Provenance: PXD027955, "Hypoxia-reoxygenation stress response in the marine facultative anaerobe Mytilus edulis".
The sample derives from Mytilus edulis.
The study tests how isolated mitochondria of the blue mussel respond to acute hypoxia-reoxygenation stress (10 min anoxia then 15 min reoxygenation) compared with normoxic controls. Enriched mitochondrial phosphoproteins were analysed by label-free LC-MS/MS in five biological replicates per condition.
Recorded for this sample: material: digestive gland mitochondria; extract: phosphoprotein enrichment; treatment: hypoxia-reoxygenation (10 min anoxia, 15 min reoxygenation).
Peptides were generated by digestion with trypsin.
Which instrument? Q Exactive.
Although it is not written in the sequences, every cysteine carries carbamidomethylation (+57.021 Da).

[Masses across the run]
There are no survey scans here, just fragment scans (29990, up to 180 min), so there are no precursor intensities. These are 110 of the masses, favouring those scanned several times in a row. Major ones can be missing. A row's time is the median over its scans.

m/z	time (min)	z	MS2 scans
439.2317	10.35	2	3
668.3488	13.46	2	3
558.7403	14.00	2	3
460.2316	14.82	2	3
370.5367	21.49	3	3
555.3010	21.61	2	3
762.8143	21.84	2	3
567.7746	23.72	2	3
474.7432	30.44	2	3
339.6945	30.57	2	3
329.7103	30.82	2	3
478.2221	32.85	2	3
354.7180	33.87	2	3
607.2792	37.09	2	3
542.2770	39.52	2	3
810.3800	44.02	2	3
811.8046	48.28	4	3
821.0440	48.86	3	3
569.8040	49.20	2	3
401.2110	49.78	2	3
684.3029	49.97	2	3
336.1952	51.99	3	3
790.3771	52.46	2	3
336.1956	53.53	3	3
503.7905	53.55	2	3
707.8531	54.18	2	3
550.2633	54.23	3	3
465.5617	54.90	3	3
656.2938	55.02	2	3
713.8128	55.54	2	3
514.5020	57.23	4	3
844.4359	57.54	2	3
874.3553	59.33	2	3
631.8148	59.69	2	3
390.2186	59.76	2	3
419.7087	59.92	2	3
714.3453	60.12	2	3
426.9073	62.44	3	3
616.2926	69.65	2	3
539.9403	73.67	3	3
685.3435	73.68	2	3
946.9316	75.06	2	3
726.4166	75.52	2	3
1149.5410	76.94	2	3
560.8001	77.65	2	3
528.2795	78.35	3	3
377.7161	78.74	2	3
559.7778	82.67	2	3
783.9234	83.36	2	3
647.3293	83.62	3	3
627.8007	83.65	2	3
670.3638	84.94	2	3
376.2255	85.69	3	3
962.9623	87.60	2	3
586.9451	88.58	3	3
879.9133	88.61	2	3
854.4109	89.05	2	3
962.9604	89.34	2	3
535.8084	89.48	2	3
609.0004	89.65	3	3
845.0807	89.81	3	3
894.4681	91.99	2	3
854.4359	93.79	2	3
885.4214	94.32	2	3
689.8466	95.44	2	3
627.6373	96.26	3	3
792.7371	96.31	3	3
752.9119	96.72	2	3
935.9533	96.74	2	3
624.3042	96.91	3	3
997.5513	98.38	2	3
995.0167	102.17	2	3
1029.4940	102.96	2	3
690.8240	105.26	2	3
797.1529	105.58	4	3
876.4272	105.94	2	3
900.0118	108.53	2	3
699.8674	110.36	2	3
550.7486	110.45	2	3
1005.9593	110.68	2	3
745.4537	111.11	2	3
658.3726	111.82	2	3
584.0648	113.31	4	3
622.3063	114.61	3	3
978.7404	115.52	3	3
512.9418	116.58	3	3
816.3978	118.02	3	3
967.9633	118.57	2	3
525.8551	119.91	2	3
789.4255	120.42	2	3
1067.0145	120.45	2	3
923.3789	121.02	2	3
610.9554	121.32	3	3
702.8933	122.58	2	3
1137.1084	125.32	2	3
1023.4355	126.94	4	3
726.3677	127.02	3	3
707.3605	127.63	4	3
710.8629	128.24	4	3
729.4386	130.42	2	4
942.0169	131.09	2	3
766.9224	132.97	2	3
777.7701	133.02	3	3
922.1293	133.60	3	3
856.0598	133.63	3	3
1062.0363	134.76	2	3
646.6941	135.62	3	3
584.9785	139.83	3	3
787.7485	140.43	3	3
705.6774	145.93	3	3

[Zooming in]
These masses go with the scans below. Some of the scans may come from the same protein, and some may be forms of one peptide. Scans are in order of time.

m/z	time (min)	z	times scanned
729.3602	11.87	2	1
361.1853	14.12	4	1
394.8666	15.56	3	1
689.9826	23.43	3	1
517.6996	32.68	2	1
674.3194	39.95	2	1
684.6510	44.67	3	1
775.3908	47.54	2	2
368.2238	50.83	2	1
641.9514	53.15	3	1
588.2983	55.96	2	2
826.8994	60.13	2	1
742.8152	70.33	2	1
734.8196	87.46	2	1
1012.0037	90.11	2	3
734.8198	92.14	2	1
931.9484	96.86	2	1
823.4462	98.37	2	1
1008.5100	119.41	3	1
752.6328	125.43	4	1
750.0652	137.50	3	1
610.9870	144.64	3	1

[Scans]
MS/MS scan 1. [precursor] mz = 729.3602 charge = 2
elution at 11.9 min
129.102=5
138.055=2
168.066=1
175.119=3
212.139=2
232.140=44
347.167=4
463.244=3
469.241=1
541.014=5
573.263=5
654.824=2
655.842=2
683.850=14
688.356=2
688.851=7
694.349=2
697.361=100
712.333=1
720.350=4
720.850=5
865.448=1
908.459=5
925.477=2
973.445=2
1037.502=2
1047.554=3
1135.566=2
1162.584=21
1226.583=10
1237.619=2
Interpreted peaks:
- 175.12: y1 +R
- 232.14: y2 +G
- 347.17: y3 +D
- 573.26: y5 +PE
- 925.48: y8 +PVR
- 463.24: y8++
- 655.84: y11++ +KQE
- 1226.58: b10
- 908.46: y8-NH3
- 1037.50: y9-NH3
- 212.14: b2-CH4SO
- 469.24: b4-CH4SO
- 712.33: b6-NH3
- 1047.55: b9-CH4SO
- 1162.58: b10-CH4SO
- 697.36: precursor-CH4SO++
- 720.35: precursor-H2O++
- 720.85: precursor-NH3++
- 694.35: int(PVRPED)
Leading candidate: M[Oxidation]KQEPVRPEDGR
P(correct): 99%
Alternatives: none in contention

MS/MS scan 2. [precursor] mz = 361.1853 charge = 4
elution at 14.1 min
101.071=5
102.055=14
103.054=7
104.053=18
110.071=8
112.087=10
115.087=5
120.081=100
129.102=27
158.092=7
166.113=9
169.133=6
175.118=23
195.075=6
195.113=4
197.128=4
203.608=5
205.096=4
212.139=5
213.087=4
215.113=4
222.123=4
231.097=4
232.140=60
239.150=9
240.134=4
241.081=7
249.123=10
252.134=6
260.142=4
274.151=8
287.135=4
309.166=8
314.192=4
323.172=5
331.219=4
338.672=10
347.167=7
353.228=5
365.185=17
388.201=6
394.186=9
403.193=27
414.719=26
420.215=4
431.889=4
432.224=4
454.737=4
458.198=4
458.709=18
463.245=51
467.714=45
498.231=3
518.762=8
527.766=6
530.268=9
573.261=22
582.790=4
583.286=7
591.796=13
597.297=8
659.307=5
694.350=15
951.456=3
Relative to scan 1, the neutral mass is about 15.99 Da lighter. Recurring here: that scan's y1, y2, y3, y5 and y8++.
Interpreted peaks:
- 175.12: y1 +R
- 232.14: y2 +G
- 347.17: y3 +D
- 573.26: y5 +PE
- 287.14: y5++
- 365.19: y6++ +R
- 414.72: y7++ +V
- 463.25: y8++ +P
- 309.17: y8+++
- 527.77: y9++ +E
- 591.80: y10++ +Q
- 260.14: b2 +MK
- 388.20: b3 +Q
- 158.09: y1-NH3
- 215.11: y2-NH3
- 458.20: y4-H2O
- 518.76: y9-H2O++
- 582.79: y10-H2O++
- 583.29: y10-NH3++
- 353.23: int(PVR)
- 498.23: int(RPED)
- 694.35: int(PVRPED)
- 101.07: Imm-Q
- 102.06: Imm-E
- 104.05: Imm-M
- 112.09: Imm-R-NH3
Leading candidate: MKQEPVRPEDGR
P(correct): 99%
Alternatives: none in contention

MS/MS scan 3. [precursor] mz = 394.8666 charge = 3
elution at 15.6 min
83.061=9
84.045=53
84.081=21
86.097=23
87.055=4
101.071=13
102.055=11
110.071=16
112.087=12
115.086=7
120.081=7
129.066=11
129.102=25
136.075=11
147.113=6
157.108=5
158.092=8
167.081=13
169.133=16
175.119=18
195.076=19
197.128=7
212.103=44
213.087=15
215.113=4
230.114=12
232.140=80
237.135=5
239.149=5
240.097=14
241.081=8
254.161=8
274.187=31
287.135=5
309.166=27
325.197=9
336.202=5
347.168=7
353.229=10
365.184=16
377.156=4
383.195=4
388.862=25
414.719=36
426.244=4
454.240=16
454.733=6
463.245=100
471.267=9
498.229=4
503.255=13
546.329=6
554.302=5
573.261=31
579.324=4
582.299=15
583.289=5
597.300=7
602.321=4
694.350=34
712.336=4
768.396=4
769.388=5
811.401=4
Against scan 2, this peptide measures about 259.13 Da lighter. Recurring here: that scan's y2, y3, y5, y5++, y6++, y7++, y8++ and y8+++.
Interpreted peaks:
- 175.12: y1 +R
- 232.14: y2 +G
- 347.17: y3 +D
- 573.26: y5 +PE
- 287.14: y5++
- 365.18: y6++ +R
- 414.72: y7++ +V
- 463.25: y8++ +P
- 309.17: y8+++
- 157.11: y1-H2O
- 158.09: y1-NH3
- 215.11: y2-NH3
- 712.34: y6-NH3
- 811.40: y7-NH3
- 454.24: y8-H2O++
- 454.73: y8-NH3++
- 240.10: b2-H2O
- 241.08: b2-NH3
- 101.07: a1
- 230.11: a2
- 388.86: precursor-H2O+++
- 169.13: int(PV-CO)
- 197.13: int(PV)
- 254.16: int(RP)
- 353.23: int(PVR)
- 498.23: int(RPED)
- 579.32: int(PVRPE)
- 694.35: int(PVRPED)
- 84.05: Imm-E-H2O
- 102.06: Imm-E
- 112.09: Imm-R-NH3
Leading candidate: QEPVRPEDGR
P(correct): 99%
Alternatives: none in contention

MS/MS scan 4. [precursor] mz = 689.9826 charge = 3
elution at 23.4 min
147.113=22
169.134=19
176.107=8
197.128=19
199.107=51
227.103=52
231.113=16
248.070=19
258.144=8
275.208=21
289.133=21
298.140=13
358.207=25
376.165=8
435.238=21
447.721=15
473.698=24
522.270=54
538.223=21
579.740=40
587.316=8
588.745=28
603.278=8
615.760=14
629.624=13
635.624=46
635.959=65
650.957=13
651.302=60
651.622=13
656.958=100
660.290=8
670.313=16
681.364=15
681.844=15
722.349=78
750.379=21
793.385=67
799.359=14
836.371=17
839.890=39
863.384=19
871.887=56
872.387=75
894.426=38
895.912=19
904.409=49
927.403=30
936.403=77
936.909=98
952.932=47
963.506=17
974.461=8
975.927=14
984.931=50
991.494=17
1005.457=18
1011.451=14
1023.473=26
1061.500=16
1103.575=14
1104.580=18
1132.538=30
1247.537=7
Interpreted peaks:
- 147.11: y1 +K
- 275.21: y2 +K
- 435.24: y3 +C
- 522.27: y4 +S
- 722.35: y6 +AE
- 793.39: y7 +A
- 894.43: y8 +T
- 447.72: y8++
- 1023.47: y9 +E
- 836.37: y14++
- 871.89: y15++ +A
- 936.40: y16++ +E
- 984.93: y17++ +P
- 656.96: y17+++
- 197.13: b2 +VP
- 1005.46: y9-H2O
- 839.89: y15-CH4SO++
- 863.38: y15-NH3++
- 904.41: y16-CH4SO++
- 927.40: y16-H2O++
- 952.93: y17-CH4SO++
- 975.93: y17-H2O++
- 169.13: a2
- 298.14: int(PEA)
- 376.17: int(SCK)
- 670.31: int(PEATRD)
- 872.39: y15++ iso1
- 936.91: y16++ iso1
Leading candidate: VPEATRDEM[Oxidation]ETAAESCKK
P(correct): 99%
Alternatives: none in contention

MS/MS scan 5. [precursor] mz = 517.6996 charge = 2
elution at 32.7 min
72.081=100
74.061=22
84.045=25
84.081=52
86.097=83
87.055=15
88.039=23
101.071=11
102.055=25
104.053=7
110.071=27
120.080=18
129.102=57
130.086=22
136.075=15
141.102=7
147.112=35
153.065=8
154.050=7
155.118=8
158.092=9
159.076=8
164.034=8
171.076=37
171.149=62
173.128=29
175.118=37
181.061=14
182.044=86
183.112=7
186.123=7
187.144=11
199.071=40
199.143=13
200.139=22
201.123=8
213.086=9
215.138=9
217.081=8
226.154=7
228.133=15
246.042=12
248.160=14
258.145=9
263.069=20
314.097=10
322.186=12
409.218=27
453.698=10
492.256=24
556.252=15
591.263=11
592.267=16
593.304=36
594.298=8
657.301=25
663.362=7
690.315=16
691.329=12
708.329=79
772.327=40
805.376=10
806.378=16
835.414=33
Interpreted peaks:
- 175.12: y1 +R
- 322.19: y2 +F
- 409.22: y3 +S
- 556.25: y4 +M[Oxidation]
- 657.30: y5 +T
- 772.33: y6 +D
- 263.07: b2 +DM[Oxidation]
- 158.09: y1-NH3
- 492.26: y4-CH4SO
- 593.30: y5-CH4SO
- 708.33: y6-CH4SO
- 199.07: b2-CH4SO
- 314.10: b3-CH4SO
- 88.04: a1
- 74.06: Imm-T
- 104.05: Imm-M
- 120.08: Imm-F
Leading candidate: DM[Oxidation]DTM[Oxidation]SFR
P(correct): 99%
Alternatives: none in contention

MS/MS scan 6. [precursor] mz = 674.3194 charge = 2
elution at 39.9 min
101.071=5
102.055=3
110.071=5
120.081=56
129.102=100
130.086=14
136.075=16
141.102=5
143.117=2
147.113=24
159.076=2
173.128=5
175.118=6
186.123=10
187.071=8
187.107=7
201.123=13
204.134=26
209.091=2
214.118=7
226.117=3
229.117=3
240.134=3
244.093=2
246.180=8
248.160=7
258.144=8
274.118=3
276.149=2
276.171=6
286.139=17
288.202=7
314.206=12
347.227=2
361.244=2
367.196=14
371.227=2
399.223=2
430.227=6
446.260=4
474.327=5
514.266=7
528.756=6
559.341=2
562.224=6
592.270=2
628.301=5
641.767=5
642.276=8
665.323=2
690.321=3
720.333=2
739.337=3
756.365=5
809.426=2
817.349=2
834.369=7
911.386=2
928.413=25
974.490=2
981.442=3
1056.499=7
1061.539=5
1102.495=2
Interpreted peaks:
- 147.11: y1 +K
- 204.13: y2 +G
- 367.20: y3 +Y
- 514.27: y4 +F
- 628.30: y5 +N
- 756.37: y6 +Q
- 928.41: y8 +GD
- 1056.50: y9 +K
- 528.76: y9++
- 592.27: b6
- 720.33: b7 +Q
- 834.37: b8 +N
- 981.44: b9 +F
- 129.10: y1-H2O
- 130.09: y1-NH3
- 186.12: y2-H2O
- 187.11: y2-NH3
- 739.34: y6-NH3
- 911.39: y8-NH3
- 274.12: b3-H2O
- 817.35: b8-NH3
- 244.09: int(DQ)
- 276.17: int(FK)
- 101.07: Imm-Q
- 120.08: Imm-F
- 136.08: Imm-Y
Leading candidate: GSFKGDQNFYGK
P(correct): 99%
Alternatives: none in contention

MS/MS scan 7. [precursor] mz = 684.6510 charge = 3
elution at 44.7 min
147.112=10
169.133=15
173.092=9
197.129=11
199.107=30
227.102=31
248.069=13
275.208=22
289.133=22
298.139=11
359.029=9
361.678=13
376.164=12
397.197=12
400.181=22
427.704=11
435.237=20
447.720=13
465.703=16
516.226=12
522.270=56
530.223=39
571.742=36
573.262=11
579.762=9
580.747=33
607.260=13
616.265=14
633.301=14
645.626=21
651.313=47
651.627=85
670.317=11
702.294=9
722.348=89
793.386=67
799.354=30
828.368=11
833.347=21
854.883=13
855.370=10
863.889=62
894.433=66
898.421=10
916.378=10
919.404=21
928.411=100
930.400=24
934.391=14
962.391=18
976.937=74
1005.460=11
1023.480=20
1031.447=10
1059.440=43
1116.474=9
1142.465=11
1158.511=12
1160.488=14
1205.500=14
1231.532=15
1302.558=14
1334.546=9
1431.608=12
Compared with scan 4, this peptide measures about 15.99 Da lighter. Shared peaks include that scan's y2, y3, y4, y6, y7, y8, y8++ and y9. Shifted by that mass, divided by the ion's charge: that scan's y14++ to 828.37, y15++ to 863.89, y16++ to 928.41, y17++ to 976.94, y17+++ to 651.63.
Interpreted peaks:
- 147.11: y1 +K
- 275.21: y2 +K
- 435.24: y3 +C
- 522.27: y4 +S
- 651.31: y5 +E
- 722.35: y6 +A
- 361.68: y6++
- 793.39: y7 +A
- 397.20: y7++
- 894.43: y8 +T
- 447.72: y8++
- 1023.48: y9 +E
- 828.37: y14++
- 863.89: y15++ +A
- 928.41: y16++ +E
- 976.94: y17++ +P
- 651.63: y17+++
- 197.13: b2 +VP
- 898.42: b8
- 1158.51: b10 +ME
- 579.76: b10++
- 633.30: y5-H2O
- 1005.46: y9-H2O
- 854.88: y15-H2O++
- 855.37: y15-NH3++
- 919.40: y16-H2O++
- 169.13: a2
- 173.09: int(AT)
- 199.11: int(PE-CO)
- 227.10: int(PE)
- 248.07: int(SC)
- 289.13: int(CK)
- 298.14: int(PEA)
- 376.16: int(SCK)
- 670.32: int(PEATRD)
Leading candidate: VPEATRDEMETAAESCKK
P(correct): 99%
Alternatives: none in contention

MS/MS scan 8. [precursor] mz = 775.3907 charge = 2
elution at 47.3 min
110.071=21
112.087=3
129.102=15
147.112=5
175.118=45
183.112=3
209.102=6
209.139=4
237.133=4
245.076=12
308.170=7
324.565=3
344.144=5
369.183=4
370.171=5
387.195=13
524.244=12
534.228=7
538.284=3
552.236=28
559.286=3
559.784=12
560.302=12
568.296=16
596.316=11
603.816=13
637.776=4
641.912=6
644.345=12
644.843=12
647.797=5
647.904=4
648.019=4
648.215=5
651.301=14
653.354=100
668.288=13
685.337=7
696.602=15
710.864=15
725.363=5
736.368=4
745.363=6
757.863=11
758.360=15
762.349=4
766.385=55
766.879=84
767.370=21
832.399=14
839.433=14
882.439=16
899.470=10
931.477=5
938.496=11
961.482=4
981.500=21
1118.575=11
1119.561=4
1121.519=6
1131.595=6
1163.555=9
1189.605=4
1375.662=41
Interpreted peaks: nothing assigned
Leading candidate: unknown

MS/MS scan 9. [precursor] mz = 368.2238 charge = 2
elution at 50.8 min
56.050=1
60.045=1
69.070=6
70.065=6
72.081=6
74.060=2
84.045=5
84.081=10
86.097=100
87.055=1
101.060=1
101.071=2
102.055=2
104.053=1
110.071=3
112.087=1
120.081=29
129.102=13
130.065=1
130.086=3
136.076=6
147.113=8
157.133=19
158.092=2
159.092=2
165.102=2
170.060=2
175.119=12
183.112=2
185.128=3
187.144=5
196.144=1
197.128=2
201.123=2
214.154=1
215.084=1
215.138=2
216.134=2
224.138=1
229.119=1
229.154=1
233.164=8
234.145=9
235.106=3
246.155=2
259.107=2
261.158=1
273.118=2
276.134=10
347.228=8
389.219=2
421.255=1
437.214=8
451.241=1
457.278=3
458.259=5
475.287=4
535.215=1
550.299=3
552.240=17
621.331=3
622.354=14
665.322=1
Interpreted peaks:
- 147.11: y1 +K
- 234.15: y2 +S
- 347.23: y3 +I
- 622.35: y6 +AGF
- 185.13: b2 +LA
- 389.22: b4 +GF
- 129.10: y1-H2O
- 130.09: y1-NH3
- 216.13: y2-H2O
- 224.14: b3-H2O
- 157.13: a2
- 214.15: a3
- 183.11: int(IS-H2O)
- 201.12: int(IS)
- 233.16: int(FI-CO)
- 261.16: int(FI)
- 276.13: int(AGF)
- 60.05: Imm-S
- 84.08: Imm-K-NH3
- 86.10: Imm-L/I
- 120.08: Imm-F
Leading candidate: LAGFISK
P(correct): 30%
Alternatives: IAGFISK, probability 30%

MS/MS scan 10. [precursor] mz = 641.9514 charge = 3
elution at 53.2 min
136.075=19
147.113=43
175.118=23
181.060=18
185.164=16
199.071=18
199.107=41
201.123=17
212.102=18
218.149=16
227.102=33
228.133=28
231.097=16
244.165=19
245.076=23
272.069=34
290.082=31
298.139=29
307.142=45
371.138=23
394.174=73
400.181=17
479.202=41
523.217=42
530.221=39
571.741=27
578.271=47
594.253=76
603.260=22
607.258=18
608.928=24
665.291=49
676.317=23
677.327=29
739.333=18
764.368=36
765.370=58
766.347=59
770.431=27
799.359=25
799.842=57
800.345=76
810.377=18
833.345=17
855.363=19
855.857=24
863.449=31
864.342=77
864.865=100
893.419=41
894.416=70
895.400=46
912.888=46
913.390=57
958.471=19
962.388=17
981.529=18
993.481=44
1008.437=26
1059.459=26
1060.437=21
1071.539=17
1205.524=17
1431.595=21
Compared with scan 7, this peptide measures about 128.10 Da lighter. Shared peaks include that scan's y1. Shifted by that mass: scan 7's y3 to 307.14 (y2 here), y4 to 394.17 (y3 here), y5 to 523.22 (y4 here), y6 to 594.25 (y5 here), y7 to 665.29 (y6 here).
Interpreted peaks:
- 147.11: y1 +K
- 307.14: y2 +C
- 394.17: y3 +S
- 523.22: y4 +E
- 594.25: y5 +A
- 665.29: y6 +A
- 799.84: y14++
- 912.89: y16++ +PE
- 608.93: y16+++
- 855.36: y15-H2O++
- 855.86: y15-NH3++
- 800.35: b15-H2O++
- 298.14: int(PEA)
- 913.39: y16++ iso1
Leading candidate: VPEATRDEMETAAESCK
P(correct): 99%
Alternatives: none in contention

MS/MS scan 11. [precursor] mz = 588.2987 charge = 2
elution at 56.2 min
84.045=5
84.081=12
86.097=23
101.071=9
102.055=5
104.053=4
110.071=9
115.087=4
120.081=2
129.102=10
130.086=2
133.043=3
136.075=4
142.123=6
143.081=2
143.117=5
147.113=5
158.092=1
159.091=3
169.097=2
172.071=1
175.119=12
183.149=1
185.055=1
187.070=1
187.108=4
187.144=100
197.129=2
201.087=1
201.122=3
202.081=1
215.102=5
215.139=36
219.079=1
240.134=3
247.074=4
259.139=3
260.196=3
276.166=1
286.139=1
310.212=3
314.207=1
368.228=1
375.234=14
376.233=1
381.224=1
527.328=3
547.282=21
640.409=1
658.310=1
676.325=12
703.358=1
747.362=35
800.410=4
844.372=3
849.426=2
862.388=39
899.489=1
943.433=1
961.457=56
Interpreted peaks:
- 175.12: y1 +R
- 276.17: y2 +T
- 375.23: y3 +V
- 547.28: y5 +GD
- 676.33: y6 +E
- 747.36: y7 +A
- 862.39: y8 +D
- 961.46: y9 +V
- 215.14: b2 +TI
- 314.21: b3 +V
- 158.09: y1-NH3
- 259.14: y2-NH3
- 658.31: y6-H2O
- 844.37: y8-H2O
- 197.13: b2-H2O
- 187.14: a2
- 187.07: int(DA)
- 187.11: int(VD-CO)
- 201.09: int(AE)
- 201.12: int(VT)
- 215.10: int(VD)
- 286.14: int(VDA)
- 84.05: Imm-E-H2O
- 86.10: Imm-L/I
- 102.06: Imm-E
Leading candidate: TIVDAEGDVTR
P(correct): 99%
Alternatives: none in contention

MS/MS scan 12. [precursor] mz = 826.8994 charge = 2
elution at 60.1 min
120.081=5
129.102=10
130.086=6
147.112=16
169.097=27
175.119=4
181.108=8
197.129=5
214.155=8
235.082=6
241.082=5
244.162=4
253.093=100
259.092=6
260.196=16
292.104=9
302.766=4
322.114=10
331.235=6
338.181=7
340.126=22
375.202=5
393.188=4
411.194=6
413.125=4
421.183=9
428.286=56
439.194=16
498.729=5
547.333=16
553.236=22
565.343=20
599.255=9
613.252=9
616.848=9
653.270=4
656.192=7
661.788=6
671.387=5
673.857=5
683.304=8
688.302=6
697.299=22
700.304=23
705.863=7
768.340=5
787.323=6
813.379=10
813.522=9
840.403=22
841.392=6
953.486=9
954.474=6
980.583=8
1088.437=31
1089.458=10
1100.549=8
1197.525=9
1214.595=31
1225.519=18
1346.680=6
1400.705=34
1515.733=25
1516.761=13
Interpreted peaks:
- 147.11: y1 +K
- 260.20: y2 +I
- 331.24: y3 +A
- 428.29: y4 +P
- 565.34: y5 +H
- 840.40: y7 +CD
- 953.49: y8 +I
- 1100.55: y9 +F
- 1214.60: y10 +N
- 1400.71: y12 +SV
- 1515.73: y13 +D
- 253.09: b2 +HD
- 340.13: b3 +S
- 439.19: b4 +V
- 553.24: b5 +N
- 700.30: b6 +F
- 813.38: b7 +I
- 1088.44: b9 +CD
- 1225.52: b10 +H
- 613.25: b10++
- 661.79: b11++ +P
- 697.30: b12++ +A
- 129.10: y1-H2O
- 130.09: y1-NH3
- 235.08: b2-H2O
- 322.11: b3-H2O
- 421.18: b4-H2O
- 653.27: b11-NH3++
- 688.30: b12-H2O++
- 169.10: int(PA)
- 375.20: int(NFI)
- 413.13: int(CDH)
- 120.08: Imm-F
Leading candidate: HDSVNFICDHPAIK
P(correct): 99%
Alternatives: none in contention

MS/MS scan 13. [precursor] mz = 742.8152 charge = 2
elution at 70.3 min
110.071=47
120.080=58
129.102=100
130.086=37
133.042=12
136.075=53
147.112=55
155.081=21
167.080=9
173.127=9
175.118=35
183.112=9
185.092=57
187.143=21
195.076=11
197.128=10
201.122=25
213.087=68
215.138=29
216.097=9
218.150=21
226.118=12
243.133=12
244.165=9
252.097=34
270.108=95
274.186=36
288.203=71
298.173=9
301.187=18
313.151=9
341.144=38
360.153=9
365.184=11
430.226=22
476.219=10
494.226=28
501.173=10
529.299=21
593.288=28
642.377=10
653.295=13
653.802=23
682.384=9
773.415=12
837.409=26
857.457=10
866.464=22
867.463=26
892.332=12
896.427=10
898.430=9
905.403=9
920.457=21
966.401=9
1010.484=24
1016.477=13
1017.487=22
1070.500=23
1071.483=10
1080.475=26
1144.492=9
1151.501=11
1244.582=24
Interpreted peaks:
- 147.11: y1 +K
- 218.15: y2 +A
- 365.18: y3 +M[Oxidation]
- 494.23: y4 +E
- 593.29: y5 +V
- 837.41: y7 +ML
- 1144.49: y9 +CM[Oxidation]
- 213.09: b2 +DP
- 270.11: b3 +G
- 341.14: b4 +A
- 501.17: b5 +C
- 892.33: b8 +M[Oxidation]ML
- 129.10: y1-H2O
- 130.09: y1-NH3
- 201.12: y2-NH3
- 301.19: y3-CH4SO
- 430.23: y4-CH4SO
- 476.22: y4-H2O
- 529.30: y5-CH4SO
- 642.38: y6-CH4SO
- 773.42: y7-CH4SO
- 920.46: y8-CH4SO
- 195.08: b2-H2O
- 252.10: b3-H2O
- 185.09: a2
- 313.15: a4
- 226.12: int(PGA)
- 133.04: Imm-C(cam)
Leading candidate: DPGACM[Oxidation]MLVEM[Oxidation]AK
P(correct): 95%
Alternatives: DPGACMM[Oxidation]LVEM[Oxidation]AK, probability 5%

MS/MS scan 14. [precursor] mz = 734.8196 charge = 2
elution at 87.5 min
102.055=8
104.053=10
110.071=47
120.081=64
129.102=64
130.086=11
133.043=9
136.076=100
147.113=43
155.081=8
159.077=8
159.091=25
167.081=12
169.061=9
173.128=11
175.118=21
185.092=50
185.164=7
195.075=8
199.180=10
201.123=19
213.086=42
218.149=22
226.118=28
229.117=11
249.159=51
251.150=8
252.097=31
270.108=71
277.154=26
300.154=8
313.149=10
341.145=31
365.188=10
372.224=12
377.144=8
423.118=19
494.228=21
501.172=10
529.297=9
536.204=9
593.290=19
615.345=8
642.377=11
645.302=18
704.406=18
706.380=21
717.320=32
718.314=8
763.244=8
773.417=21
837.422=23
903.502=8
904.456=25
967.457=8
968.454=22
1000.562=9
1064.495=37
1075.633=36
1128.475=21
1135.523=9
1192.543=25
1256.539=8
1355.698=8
Against scan 13, the neutral mass is about 15.99 Da lighter. The peaks in common include scan 13's b4, b5, y1, y2, y3, y4, y5 and y7.
Interpreted peaks:
- 147.11: y1 +K
- 218.15: y2 +A
- 365.19: y3 +M[Oxidation]
- 494.23: y4 +E
- 593.29: y5 +V
- 706.38: y6 +L
- 837.42: y7 +M
- 968.45: y8 +M
- 1128.48: y9 +C
- 1256.54: y11 +GA
- 213.09: b2 +DP
- 270.11: b3 +G
- 341.15: b4 +A
- 501.17: b5 +C
- 763.24: b7 +MM
- 129.10: y1-H2O
- 130.09: y1-NH3
- 201.12: y2-NH3
- 529.30: y5-CH4SO
- 642.38: y6-CH4SO
- 773.42: y7-CH4SO
- 904.46: y8-CH4SO
- 1064.50: y9-CH4SO
- 1135.52: y10-CH4SO
- 1192.54: y11-CH4SO
- 195.08: b2-H2O
- 252.10: b3-H2O
- 185.09: a2
- 313.15: a4
- 226.12: int(PGA)
- 423.12: int(CMM)
- 536.20: int(CMML)
- 102.06: Imm-E
- 104.05: Imm-M
- 133.04: Imm-C(cam)
Leading candidate: DPGACMMLVEM[Oxidation]AK
P(correct): 99%
Alternatives: none in contention

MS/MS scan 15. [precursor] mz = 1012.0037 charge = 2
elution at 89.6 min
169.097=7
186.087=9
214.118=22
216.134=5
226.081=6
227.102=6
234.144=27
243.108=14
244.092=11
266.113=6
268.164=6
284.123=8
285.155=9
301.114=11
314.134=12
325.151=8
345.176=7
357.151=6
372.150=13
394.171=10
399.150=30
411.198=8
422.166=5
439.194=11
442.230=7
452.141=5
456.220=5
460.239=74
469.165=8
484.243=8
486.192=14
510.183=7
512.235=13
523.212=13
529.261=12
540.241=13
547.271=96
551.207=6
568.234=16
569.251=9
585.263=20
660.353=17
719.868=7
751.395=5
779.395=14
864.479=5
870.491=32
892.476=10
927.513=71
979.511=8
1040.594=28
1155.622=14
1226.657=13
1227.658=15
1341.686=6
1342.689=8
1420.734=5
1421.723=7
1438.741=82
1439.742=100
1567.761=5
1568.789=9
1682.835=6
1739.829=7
Interpreted peaks:
- 234.14: y2 +SK
- 460.24: y4 +PE
- 547.27: y5 +S
- 660.35: y6 +I
- 870.49: y8 +PL
- 927.51: y9 +G
- 1040.59: y10 +I
- 1155.62: y11 +D
- 1226.66: y12 +A
- 1341.69: y13 +D
- 1438.74: y14 +P
- 719.87: y14++
- 214.12: b2 +VN
- 285.16: b3 +A
- 456.22: b5 +GN
- 585.26: b6 +E
- 216.13: y2-H2O
- 345.18: y3-H2O
- 442.23: y4-H2O
- 529.26: y5-H2O
- 1420.73: y14-H2O
- 1421.72: y14-NH3
- 325.15: b4-NH3
- 439.19: b5-NH3
- 568.23: b6-NH3
- 186.09: int(NA)
- 226.08: int(NE-H2O)
- 227.10: int(EP)
- 243.11: int(NAG)
- 244.09: int(NE)
- 268.16: int(IGP)
- 284.12: int(PDA)
- 301.11: int(GNE)
- 314.13: int(SPE)
- 357.15: int(NAGN)
- 372.15: int(AGNE)
- 399.15: int(PDAD)
- 512.24: int(PDADI)
- 569.25: int(PDADIG)
- 1227.66: y12 iso1
- 1342.69: y13 iso1
- 1439.74: y14 iso1
Leading candidate: VNAGNEPDADIGPLISPESK
P(correct): 99%
Alternatives: none in contention

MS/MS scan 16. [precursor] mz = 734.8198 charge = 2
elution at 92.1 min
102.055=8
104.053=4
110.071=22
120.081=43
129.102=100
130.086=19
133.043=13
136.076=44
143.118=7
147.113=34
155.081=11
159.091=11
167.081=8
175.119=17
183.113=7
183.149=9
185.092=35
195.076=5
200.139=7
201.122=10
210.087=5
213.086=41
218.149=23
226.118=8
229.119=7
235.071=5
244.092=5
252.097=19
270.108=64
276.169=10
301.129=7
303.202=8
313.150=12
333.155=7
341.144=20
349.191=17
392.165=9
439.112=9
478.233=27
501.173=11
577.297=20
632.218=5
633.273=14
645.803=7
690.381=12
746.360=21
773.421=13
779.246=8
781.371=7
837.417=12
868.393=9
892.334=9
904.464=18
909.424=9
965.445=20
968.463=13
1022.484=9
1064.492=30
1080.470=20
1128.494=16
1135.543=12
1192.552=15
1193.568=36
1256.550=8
Same precursor as scan 14, but 5 min later. A modification may sit on another residue here, which would move the fragments between the two sites. Recurring here: scan 14's b4, b5, y1, y2, y7, y8, y9 and y11.
Interpreted peaks:
- 147.11: y1 +K
- 218.15: y2 +A
- 349.19: y3 +M
- 478.23: y4 +E
- 577.30: y5 +V
- 690.38: y6 +L
- 837.42: y7 +M[Oxidation]
- 968.46: y8 +M
- 1128.49: y9 +C
- 1256.55: y11 +GA
- 213.09: b2 +DP
- 270.11: b3 +G
- 341.14: b4 +A
- 501.17: b5 +C
- 632.22: b6 +M
- 779.25: b7 +M[Oxidation]
- 892.33: b8 +L
- 129.10: y1-H2O
- 130.09: y1-NH3
- 200.14: y2-H2O
- 201.12: y2-NH3
- 773.42: y7-CH4SO
- 904.46: y8-CH4SO
- 1064.49: y9-CH4SO
- 1192.55: y11-CH4SO
- 195.08: b2-H2O
- 252.10: b3-H2O
- 185.09: a2
- 313.15: a4
- 155.08: int(PG)
- 226.12: int(PGA)
- 229.12: int(VE)
- 392.17: int(MM[Oxidation]L)
- 439.11: int(CMM[Oxidation])
- 102.06: Imm-E
- 104.05: Imm-M
- 133.04: Imm-C(cam)
Leading candidate: DPGACMM[Oxidation]LVEMAK
P(correct): 99%
Alternatives: none in contention

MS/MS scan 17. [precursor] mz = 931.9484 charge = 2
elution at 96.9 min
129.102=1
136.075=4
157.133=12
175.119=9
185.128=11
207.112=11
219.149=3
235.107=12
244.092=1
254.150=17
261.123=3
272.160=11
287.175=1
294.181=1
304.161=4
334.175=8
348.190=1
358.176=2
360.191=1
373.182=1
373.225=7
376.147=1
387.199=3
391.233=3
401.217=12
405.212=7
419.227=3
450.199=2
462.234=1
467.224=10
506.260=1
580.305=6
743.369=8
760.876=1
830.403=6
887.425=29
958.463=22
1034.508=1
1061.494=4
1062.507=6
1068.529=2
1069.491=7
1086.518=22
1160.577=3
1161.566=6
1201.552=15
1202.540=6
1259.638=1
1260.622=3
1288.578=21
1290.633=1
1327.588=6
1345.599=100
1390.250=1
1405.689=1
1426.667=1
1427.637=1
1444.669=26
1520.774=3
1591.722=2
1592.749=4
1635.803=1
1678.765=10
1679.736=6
Interpreted peaks:
- 175.12: y1 +R
- 304.16: y2 +E
- 467.22: y3 +Y
- 580.31: y4 +I
- 743.37: y5 +Y
- 830.40: y6 +S
- 887.43: y7 +G
- 958.46: y8 +A
- 1086.52: y9 +Q
- 1201.55: y10 +D
- 1288.58: y11 +S
- 1345.60: y12 +G
- 1444.67: y13 +V
- 1591.72: y14 +F
- 1678.77: y15 +S
- 185.13: b2 +AI
- 272.16: b3 +S
- 419.23: b4 +F
- 450.20: y3-NH3
- 1069.49: y9-NH3
- 1327.59: y12-H2O
- 1426.67: y13-H2O
- 1427.64: y13-NH3
- 254.15: b3-H2O
- 401.22: b4-H2O
- 157.13: a2
- 391.23: a4
- 207.11: int(SF-CO)
- 235.11: int(SF)
- 244.09: int(DQ)
- 334.18: int(SFV)
- 348.19: int(ISF)
- 136.08: Imm-Y
Leading candidate: AISFVGSDQAGSYIYER
P(correct): 99%
Alternatives: none in contention

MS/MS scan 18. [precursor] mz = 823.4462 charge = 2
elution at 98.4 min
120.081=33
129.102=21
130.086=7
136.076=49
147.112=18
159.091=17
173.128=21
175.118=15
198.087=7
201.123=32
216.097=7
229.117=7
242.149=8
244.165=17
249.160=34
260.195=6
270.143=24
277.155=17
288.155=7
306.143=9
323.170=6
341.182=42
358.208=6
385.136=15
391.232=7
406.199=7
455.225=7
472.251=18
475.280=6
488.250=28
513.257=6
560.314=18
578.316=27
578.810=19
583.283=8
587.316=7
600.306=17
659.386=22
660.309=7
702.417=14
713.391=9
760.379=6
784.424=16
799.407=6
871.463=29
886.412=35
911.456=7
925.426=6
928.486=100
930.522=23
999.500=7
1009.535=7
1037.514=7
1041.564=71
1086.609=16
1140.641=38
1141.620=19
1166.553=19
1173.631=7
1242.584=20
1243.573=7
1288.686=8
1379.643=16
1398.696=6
Interpreted peaks:
- 147.11: y1 +K
- 244.17: y2 +P
- 358.21: y3 +N
- 472.25: y4 +N
- 600.31: y5 +Q
- 713.39: y6 +I
- 784.42: y7 +A
- 871.46: y8 +S
- 928.49: y9 +G
- 1041.56: y10 +L
- 1140.64: y11 +V
- 201.12: b2 +SL
- 288.16: b3 +S
- 1288.69: b13
- 129.10: y1-H2O
- 130.09: y1-NH3
- 455.23: y4-NH3
- 583.28: y5-NH3
- 911.46: y9-NH3
- 270.14: b3-H2O
- 341.18: b4-H2O
- 488.25: b5-H2O
- 587.32: b6-H2O
- 173.13: a2
- 198.09: int(GSA-H2O)
- 216.10: int(GSA)
- 242.15: int(IQ)
- 306.14: int(SAF)
- 120.08: Imm-F
Leading candidate: SLSAFVLGSAIQNNPK
P(correct): 99%
Alternatives: none in contention
Apparently also in the isolation window: IYEVLNNELHNELPEFHNSR, 3+, precursor 823.07. Ions: y1 175.12, b2 277.16, b3 406.20, y7 886.41, y8 999.50, y10 1242.58, y11 1379.64

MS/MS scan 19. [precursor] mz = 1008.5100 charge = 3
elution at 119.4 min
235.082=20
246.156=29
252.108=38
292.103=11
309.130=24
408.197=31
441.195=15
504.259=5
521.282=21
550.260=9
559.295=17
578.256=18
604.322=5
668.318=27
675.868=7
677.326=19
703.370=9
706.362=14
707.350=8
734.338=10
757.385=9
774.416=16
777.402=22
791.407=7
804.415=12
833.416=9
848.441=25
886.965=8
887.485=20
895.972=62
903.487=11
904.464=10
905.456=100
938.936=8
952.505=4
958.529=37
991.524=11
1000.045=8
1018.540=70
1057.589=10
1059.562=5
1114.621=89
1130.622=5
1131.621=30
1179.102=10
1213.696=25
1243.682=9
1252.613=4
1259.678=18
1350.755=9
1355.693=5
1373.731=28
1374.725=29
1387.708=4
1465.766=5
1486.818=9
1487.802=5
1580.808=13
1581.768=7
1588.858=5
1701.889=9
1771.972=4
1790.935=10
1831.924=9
Interpreted peaks:
- 559.30: y6
- 706.36: y7 +F
- 777.40: y8 +A
- 848.44: y9 +A
- 905.46: y10 +G
- 1018.54: y11 +I
- 1131.62: y12 +L
- 1259.68: y13 +Q
- 1373.73: y14 +N
- 1486.82: y15 +L
- 1701.89: y17 +NT
- 252.11: b2 +NH
- 309.13: b3 +G
- 408.20: b4 +V
- 521.28: b5 +I
- 668.32: b6 +M[Oxidation]
- 1114.62: y12-NH3
- 235.08: b2-NH3
- 292.10: b3-NH3
- 504.26: b5-NH3
- 604.32: b6-CH4SO
- 1252.61: b24-H2O++
- 1374.73: y14 iso1
Leading candidate: NHGVIM[Oxidation]PDANKENTLNQLIGAAFGAAGQR
P(correct): 99%
Alternatives: none in contention

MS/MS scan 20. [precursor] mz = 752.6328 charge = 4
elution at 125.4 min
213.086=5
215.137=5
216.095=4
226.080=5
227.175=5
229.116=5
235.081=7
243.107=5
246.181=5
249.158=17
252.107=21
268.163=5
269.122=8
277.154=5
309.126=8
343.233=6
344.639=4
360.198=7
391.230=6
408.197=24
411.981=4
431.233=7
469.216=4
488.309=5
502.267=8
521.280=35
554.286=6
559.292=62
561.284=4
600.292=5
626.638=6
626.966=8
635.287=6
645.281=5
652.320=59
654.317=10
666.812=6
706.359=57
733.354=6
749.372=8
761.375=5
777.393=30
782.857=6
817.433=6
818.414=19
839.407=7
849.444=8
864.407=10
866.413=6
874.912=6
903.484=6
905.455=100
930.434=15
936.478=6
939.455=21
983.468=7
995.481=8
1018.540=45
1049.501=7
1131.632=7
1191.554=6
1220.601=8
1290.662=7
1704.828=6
Against scan 19, this peptide measures about 16.01 Da lighter. Recurring here: that scan's b4, b5, y6, y7, y8, y10, y11 and y12. Shifted by that mass: that scan's b6 to 652.32.
Interpreted peaks:
- 360.20: y3 +GQR
- 431.23: y4 +A
- 502.27: y5 +A
- 559.29: y6 +G
- 706.36: y7 +F
- 777.39: y8 +A
- 905.46: y10 +GA
- 1018.54: y11 +I
- 1131.63: y12 +L
- 252.11: b2 +NH
- 309.13: b3 +G
- 408.20: b4 +V
- 521.28: b5 +I
- 652.32: b6 +M
- 749.37: b7 +P
- 864.41: b8 +D
- 874.91: b16++
- 995.48: b18++ +QL
- 235.08: b2-NH3
- 635.29: b6-NH3
- 866.41: b16-NH3++
- 930.43: b17-NH3++
- 213.09: int(PD)
- 215.14: int(TL)
- 216.10: int(NT)
- 227.18: int(LI)
- 243.11: int(NQ)
Leading candidate: NHGVIMPDANKENTLNQLIGAAFGAAGQR
P(correct): 99%
Alternatives: none in contention

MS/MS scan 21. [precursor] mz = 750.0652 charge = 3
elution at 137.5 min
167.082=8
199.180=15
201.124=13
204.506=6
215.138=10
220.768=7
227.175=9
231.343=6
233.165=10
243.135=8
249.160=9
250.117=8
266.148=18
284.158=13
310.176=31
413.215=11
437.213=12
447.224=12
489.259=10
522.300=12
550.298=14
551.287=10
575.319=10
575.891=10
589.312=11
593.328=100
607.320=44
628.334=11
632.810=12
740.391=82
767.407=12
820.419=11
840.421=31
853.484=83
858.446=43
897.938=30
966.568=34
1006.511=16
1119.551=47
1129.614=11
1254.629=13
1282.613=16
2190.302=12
Interpreted peaks: nothing assigned
Leading candidate: no peptide assigned

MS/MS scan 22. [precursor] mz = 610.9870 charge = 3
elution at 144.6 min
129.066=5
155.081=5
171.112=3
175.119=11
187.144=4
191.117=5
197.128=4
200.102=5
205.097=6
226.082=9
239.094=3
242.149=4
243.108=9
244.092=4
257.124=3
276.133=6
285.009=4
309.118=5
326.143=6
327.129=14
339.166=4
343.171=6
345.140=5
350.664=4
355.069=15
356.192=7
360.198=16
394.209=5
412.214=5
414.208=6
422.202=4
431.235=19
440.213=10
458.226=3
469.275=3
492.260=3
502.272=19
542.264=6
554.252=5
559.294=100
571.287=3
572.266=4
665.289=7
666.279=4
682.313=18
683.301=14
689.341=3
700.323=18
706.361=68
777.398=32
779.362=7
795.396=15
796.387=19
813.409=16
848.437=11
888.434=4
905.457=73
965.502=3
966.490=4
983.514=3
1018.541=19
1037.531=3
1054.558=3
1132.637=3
Compared with scan 20, this peptide measures about 1176.56 Da lighter. The peaks in common include scan 20's y3, y4, y5, y6, y7, y8, y10 and y11.
Interpreted peaks:
- 175.12: y1 +R
- 360.20: y3 +GQ
- 431.24: y4 +A
- 502.27: y5 +A
- 559.29: y6 +G
- 706.36: y7 +F
- 777.40: y8 +A
- 848.44: y9 +A
- 905.46: y10 +G
- 1018.54: y11 +I
- 244.09: b2 +EN
- 345.14: b3 +T
- 458.23: b4 +L
- 572.27: b5 +N
- 700.32: b6 +Q
- 813.41: b7 +L
- 983.51: b9 +IG
- 1054.56: b10 +A
- 343.17: y3-NH3
- 414.21: y4-NH3
- 542.26: y6-NH3
- 689.34: y7-NH3
- 888.43: y10-NH3
- 226.08: b2-H2O
- 327.13: b3-H2O
- 440.21: b4-H2O
- 554.25: b5-H2O
- 682.31: b6-H2O
- 683.30: b6-NH3
- 795.40: b7-H2O
- 796.39: b7-NH3
- 965.50: b9-H2O
- 966.49: b9-NH3
- 1037.53: b10-NH3
- 129.07: int(GA)
- 171.11: int(IG)
- 200.10: int(GAA)
- 205.10: int(FG)
- 242.15: int(QL)
- 243.11: int(NQ)
- 257.12: int(AGQ)
- 276.13: int(AFG)
- 356.19: int(LNQ)
- 469.28: int(LNQL)
Leading candidate: ENTLNQLIGAAFGAAGQR
P(correct): 99%
Alternatives: none in contention

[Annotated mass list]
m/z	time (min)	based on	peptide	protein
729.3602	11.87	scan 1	M[Oxidation]KQEPVRPEDGR	RHOA (A0A8S3U317)
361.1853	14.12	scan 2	MKQEPVRPEDGR	RHOA (A0A8S3U317)
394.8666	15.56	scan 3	QEPVRPEDGR	RHOA (A0A8S3U317)
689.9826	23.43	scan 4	VPEATRDEM[Oxidation]ETAAESCKK	methylmalonate-semialdehyde dehydrogenase (CoA acylating) (A0A8S3QX71)
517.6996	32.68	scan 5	DM[Oxidation]DTM[Oxidation]SFR	methylmalonate-semialdehyde dehydrogenase (CoA acylating) (A0A8S3QX71)
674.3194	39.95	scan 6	GSFKGDQNFYGK	methylmalonate-semialdehyde dehydrogenase (CoA acylating) (A0A8S3QX71)
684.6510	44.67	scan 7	VPEATRDEMETAAESCKK	methylmalonate-semialdehyde dehydrogenase (CoA acylating) (A0A8S3QX71)
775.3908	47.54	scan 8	unassigned	-
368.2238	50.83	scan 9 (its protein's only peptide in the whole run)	LAGFISK (only a guess)	Uncharacterized protein (A0A8S3TC47), if the peptide is right (rests on one peptide)
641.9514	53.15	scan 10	VPEATRDEMETAAESCK	methylmalonate-semialdehyde dehydrogenase (CoA acylating) (A0A8S3QX71)
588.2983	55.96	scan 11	TIVDAEGDVTR	methylmalonate-semialdehyde dehydrogenase (CoA acylating) (A0A8S3QX71)
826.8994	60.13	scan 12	HDSVNFICDHPAIK	methylmalonate-semialdehyde dehydrogenase (CoA acylating) (A0A8S3QX71)
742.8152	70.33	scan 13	DPGACM[Oxidation]MLVEM[Oxidation]AK (site uncertain)	methylmalonate-semialdehyde dehydrogenase (CoA acylating) (A0A8S3QX71)
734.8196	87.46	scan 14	DPGACMMLVEM[Oxidation]AK	methylmalonate-semialdehyde dehydrogenase (CoA acylating) (A0A8S3QX71)
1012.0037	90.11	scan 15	VNAGNEPDADIGPLISPESK	methylmalonate-semialdehyde dehydrogenase (CoA acylating) (A0A8S3QX71)
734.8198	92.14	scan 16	DPGACMM[Oxidation]LVEMAK	methylmalonate-semialdehyde dehydrogenase (CoA acylating) (A0A8S3QX71)
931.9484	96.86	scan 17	AISFVGSDQAGSYIYER	methylmalonate-semialdehyde dehydrogenase (CoA acylating) (A0A8S3QX71)
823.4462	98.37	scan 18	SLSAFVLGSAIQNNPK	Nucleotide exchange factor SIL1 (A0A8S3PYT8)
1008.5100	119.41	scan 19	NHGVIM[Oxidation]PDANKENTLNQLIGAAFGAAGQR	methylmalonate-semialdehyde dehydrogenase (CoA acylating) (A0A8S3QX71)
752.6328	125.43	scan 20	NHGVIMPDANKENTLNQLIGAAFGAAGQR	methylmalonate-semialdehyde dehydrogenase (CoA acylating) (A0A8S3QX71)
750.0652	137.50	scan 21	unassigned	-
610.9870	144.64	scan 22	ENTLNQLIGAAFGAAGQR	methylmalonate-semialdehyde dehydrogenase (CoA acylating) (A0A8S3QX71)

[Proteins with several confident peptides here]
- Scans 1, 2 and 3: 2 peptides of RHOA (MEDL_52839, A0A8S3U317). These scans cover residues 223-234 of its 281 residues.
- Scans 4, 5, 6, 7, 10, 11, 12, 13, 14, 15, 16, 17, 19, 20 and 22: 11 peptides of methylmalonate-semialdehyde dehydrogenase (CoA acylating) (MEDL_13616, A0A8S3QX71). These scans cover residues 55-72, 114-124, 150-157, 198-210, 226-256, 272-300, 329-348 and 473-484 of its 520 residues.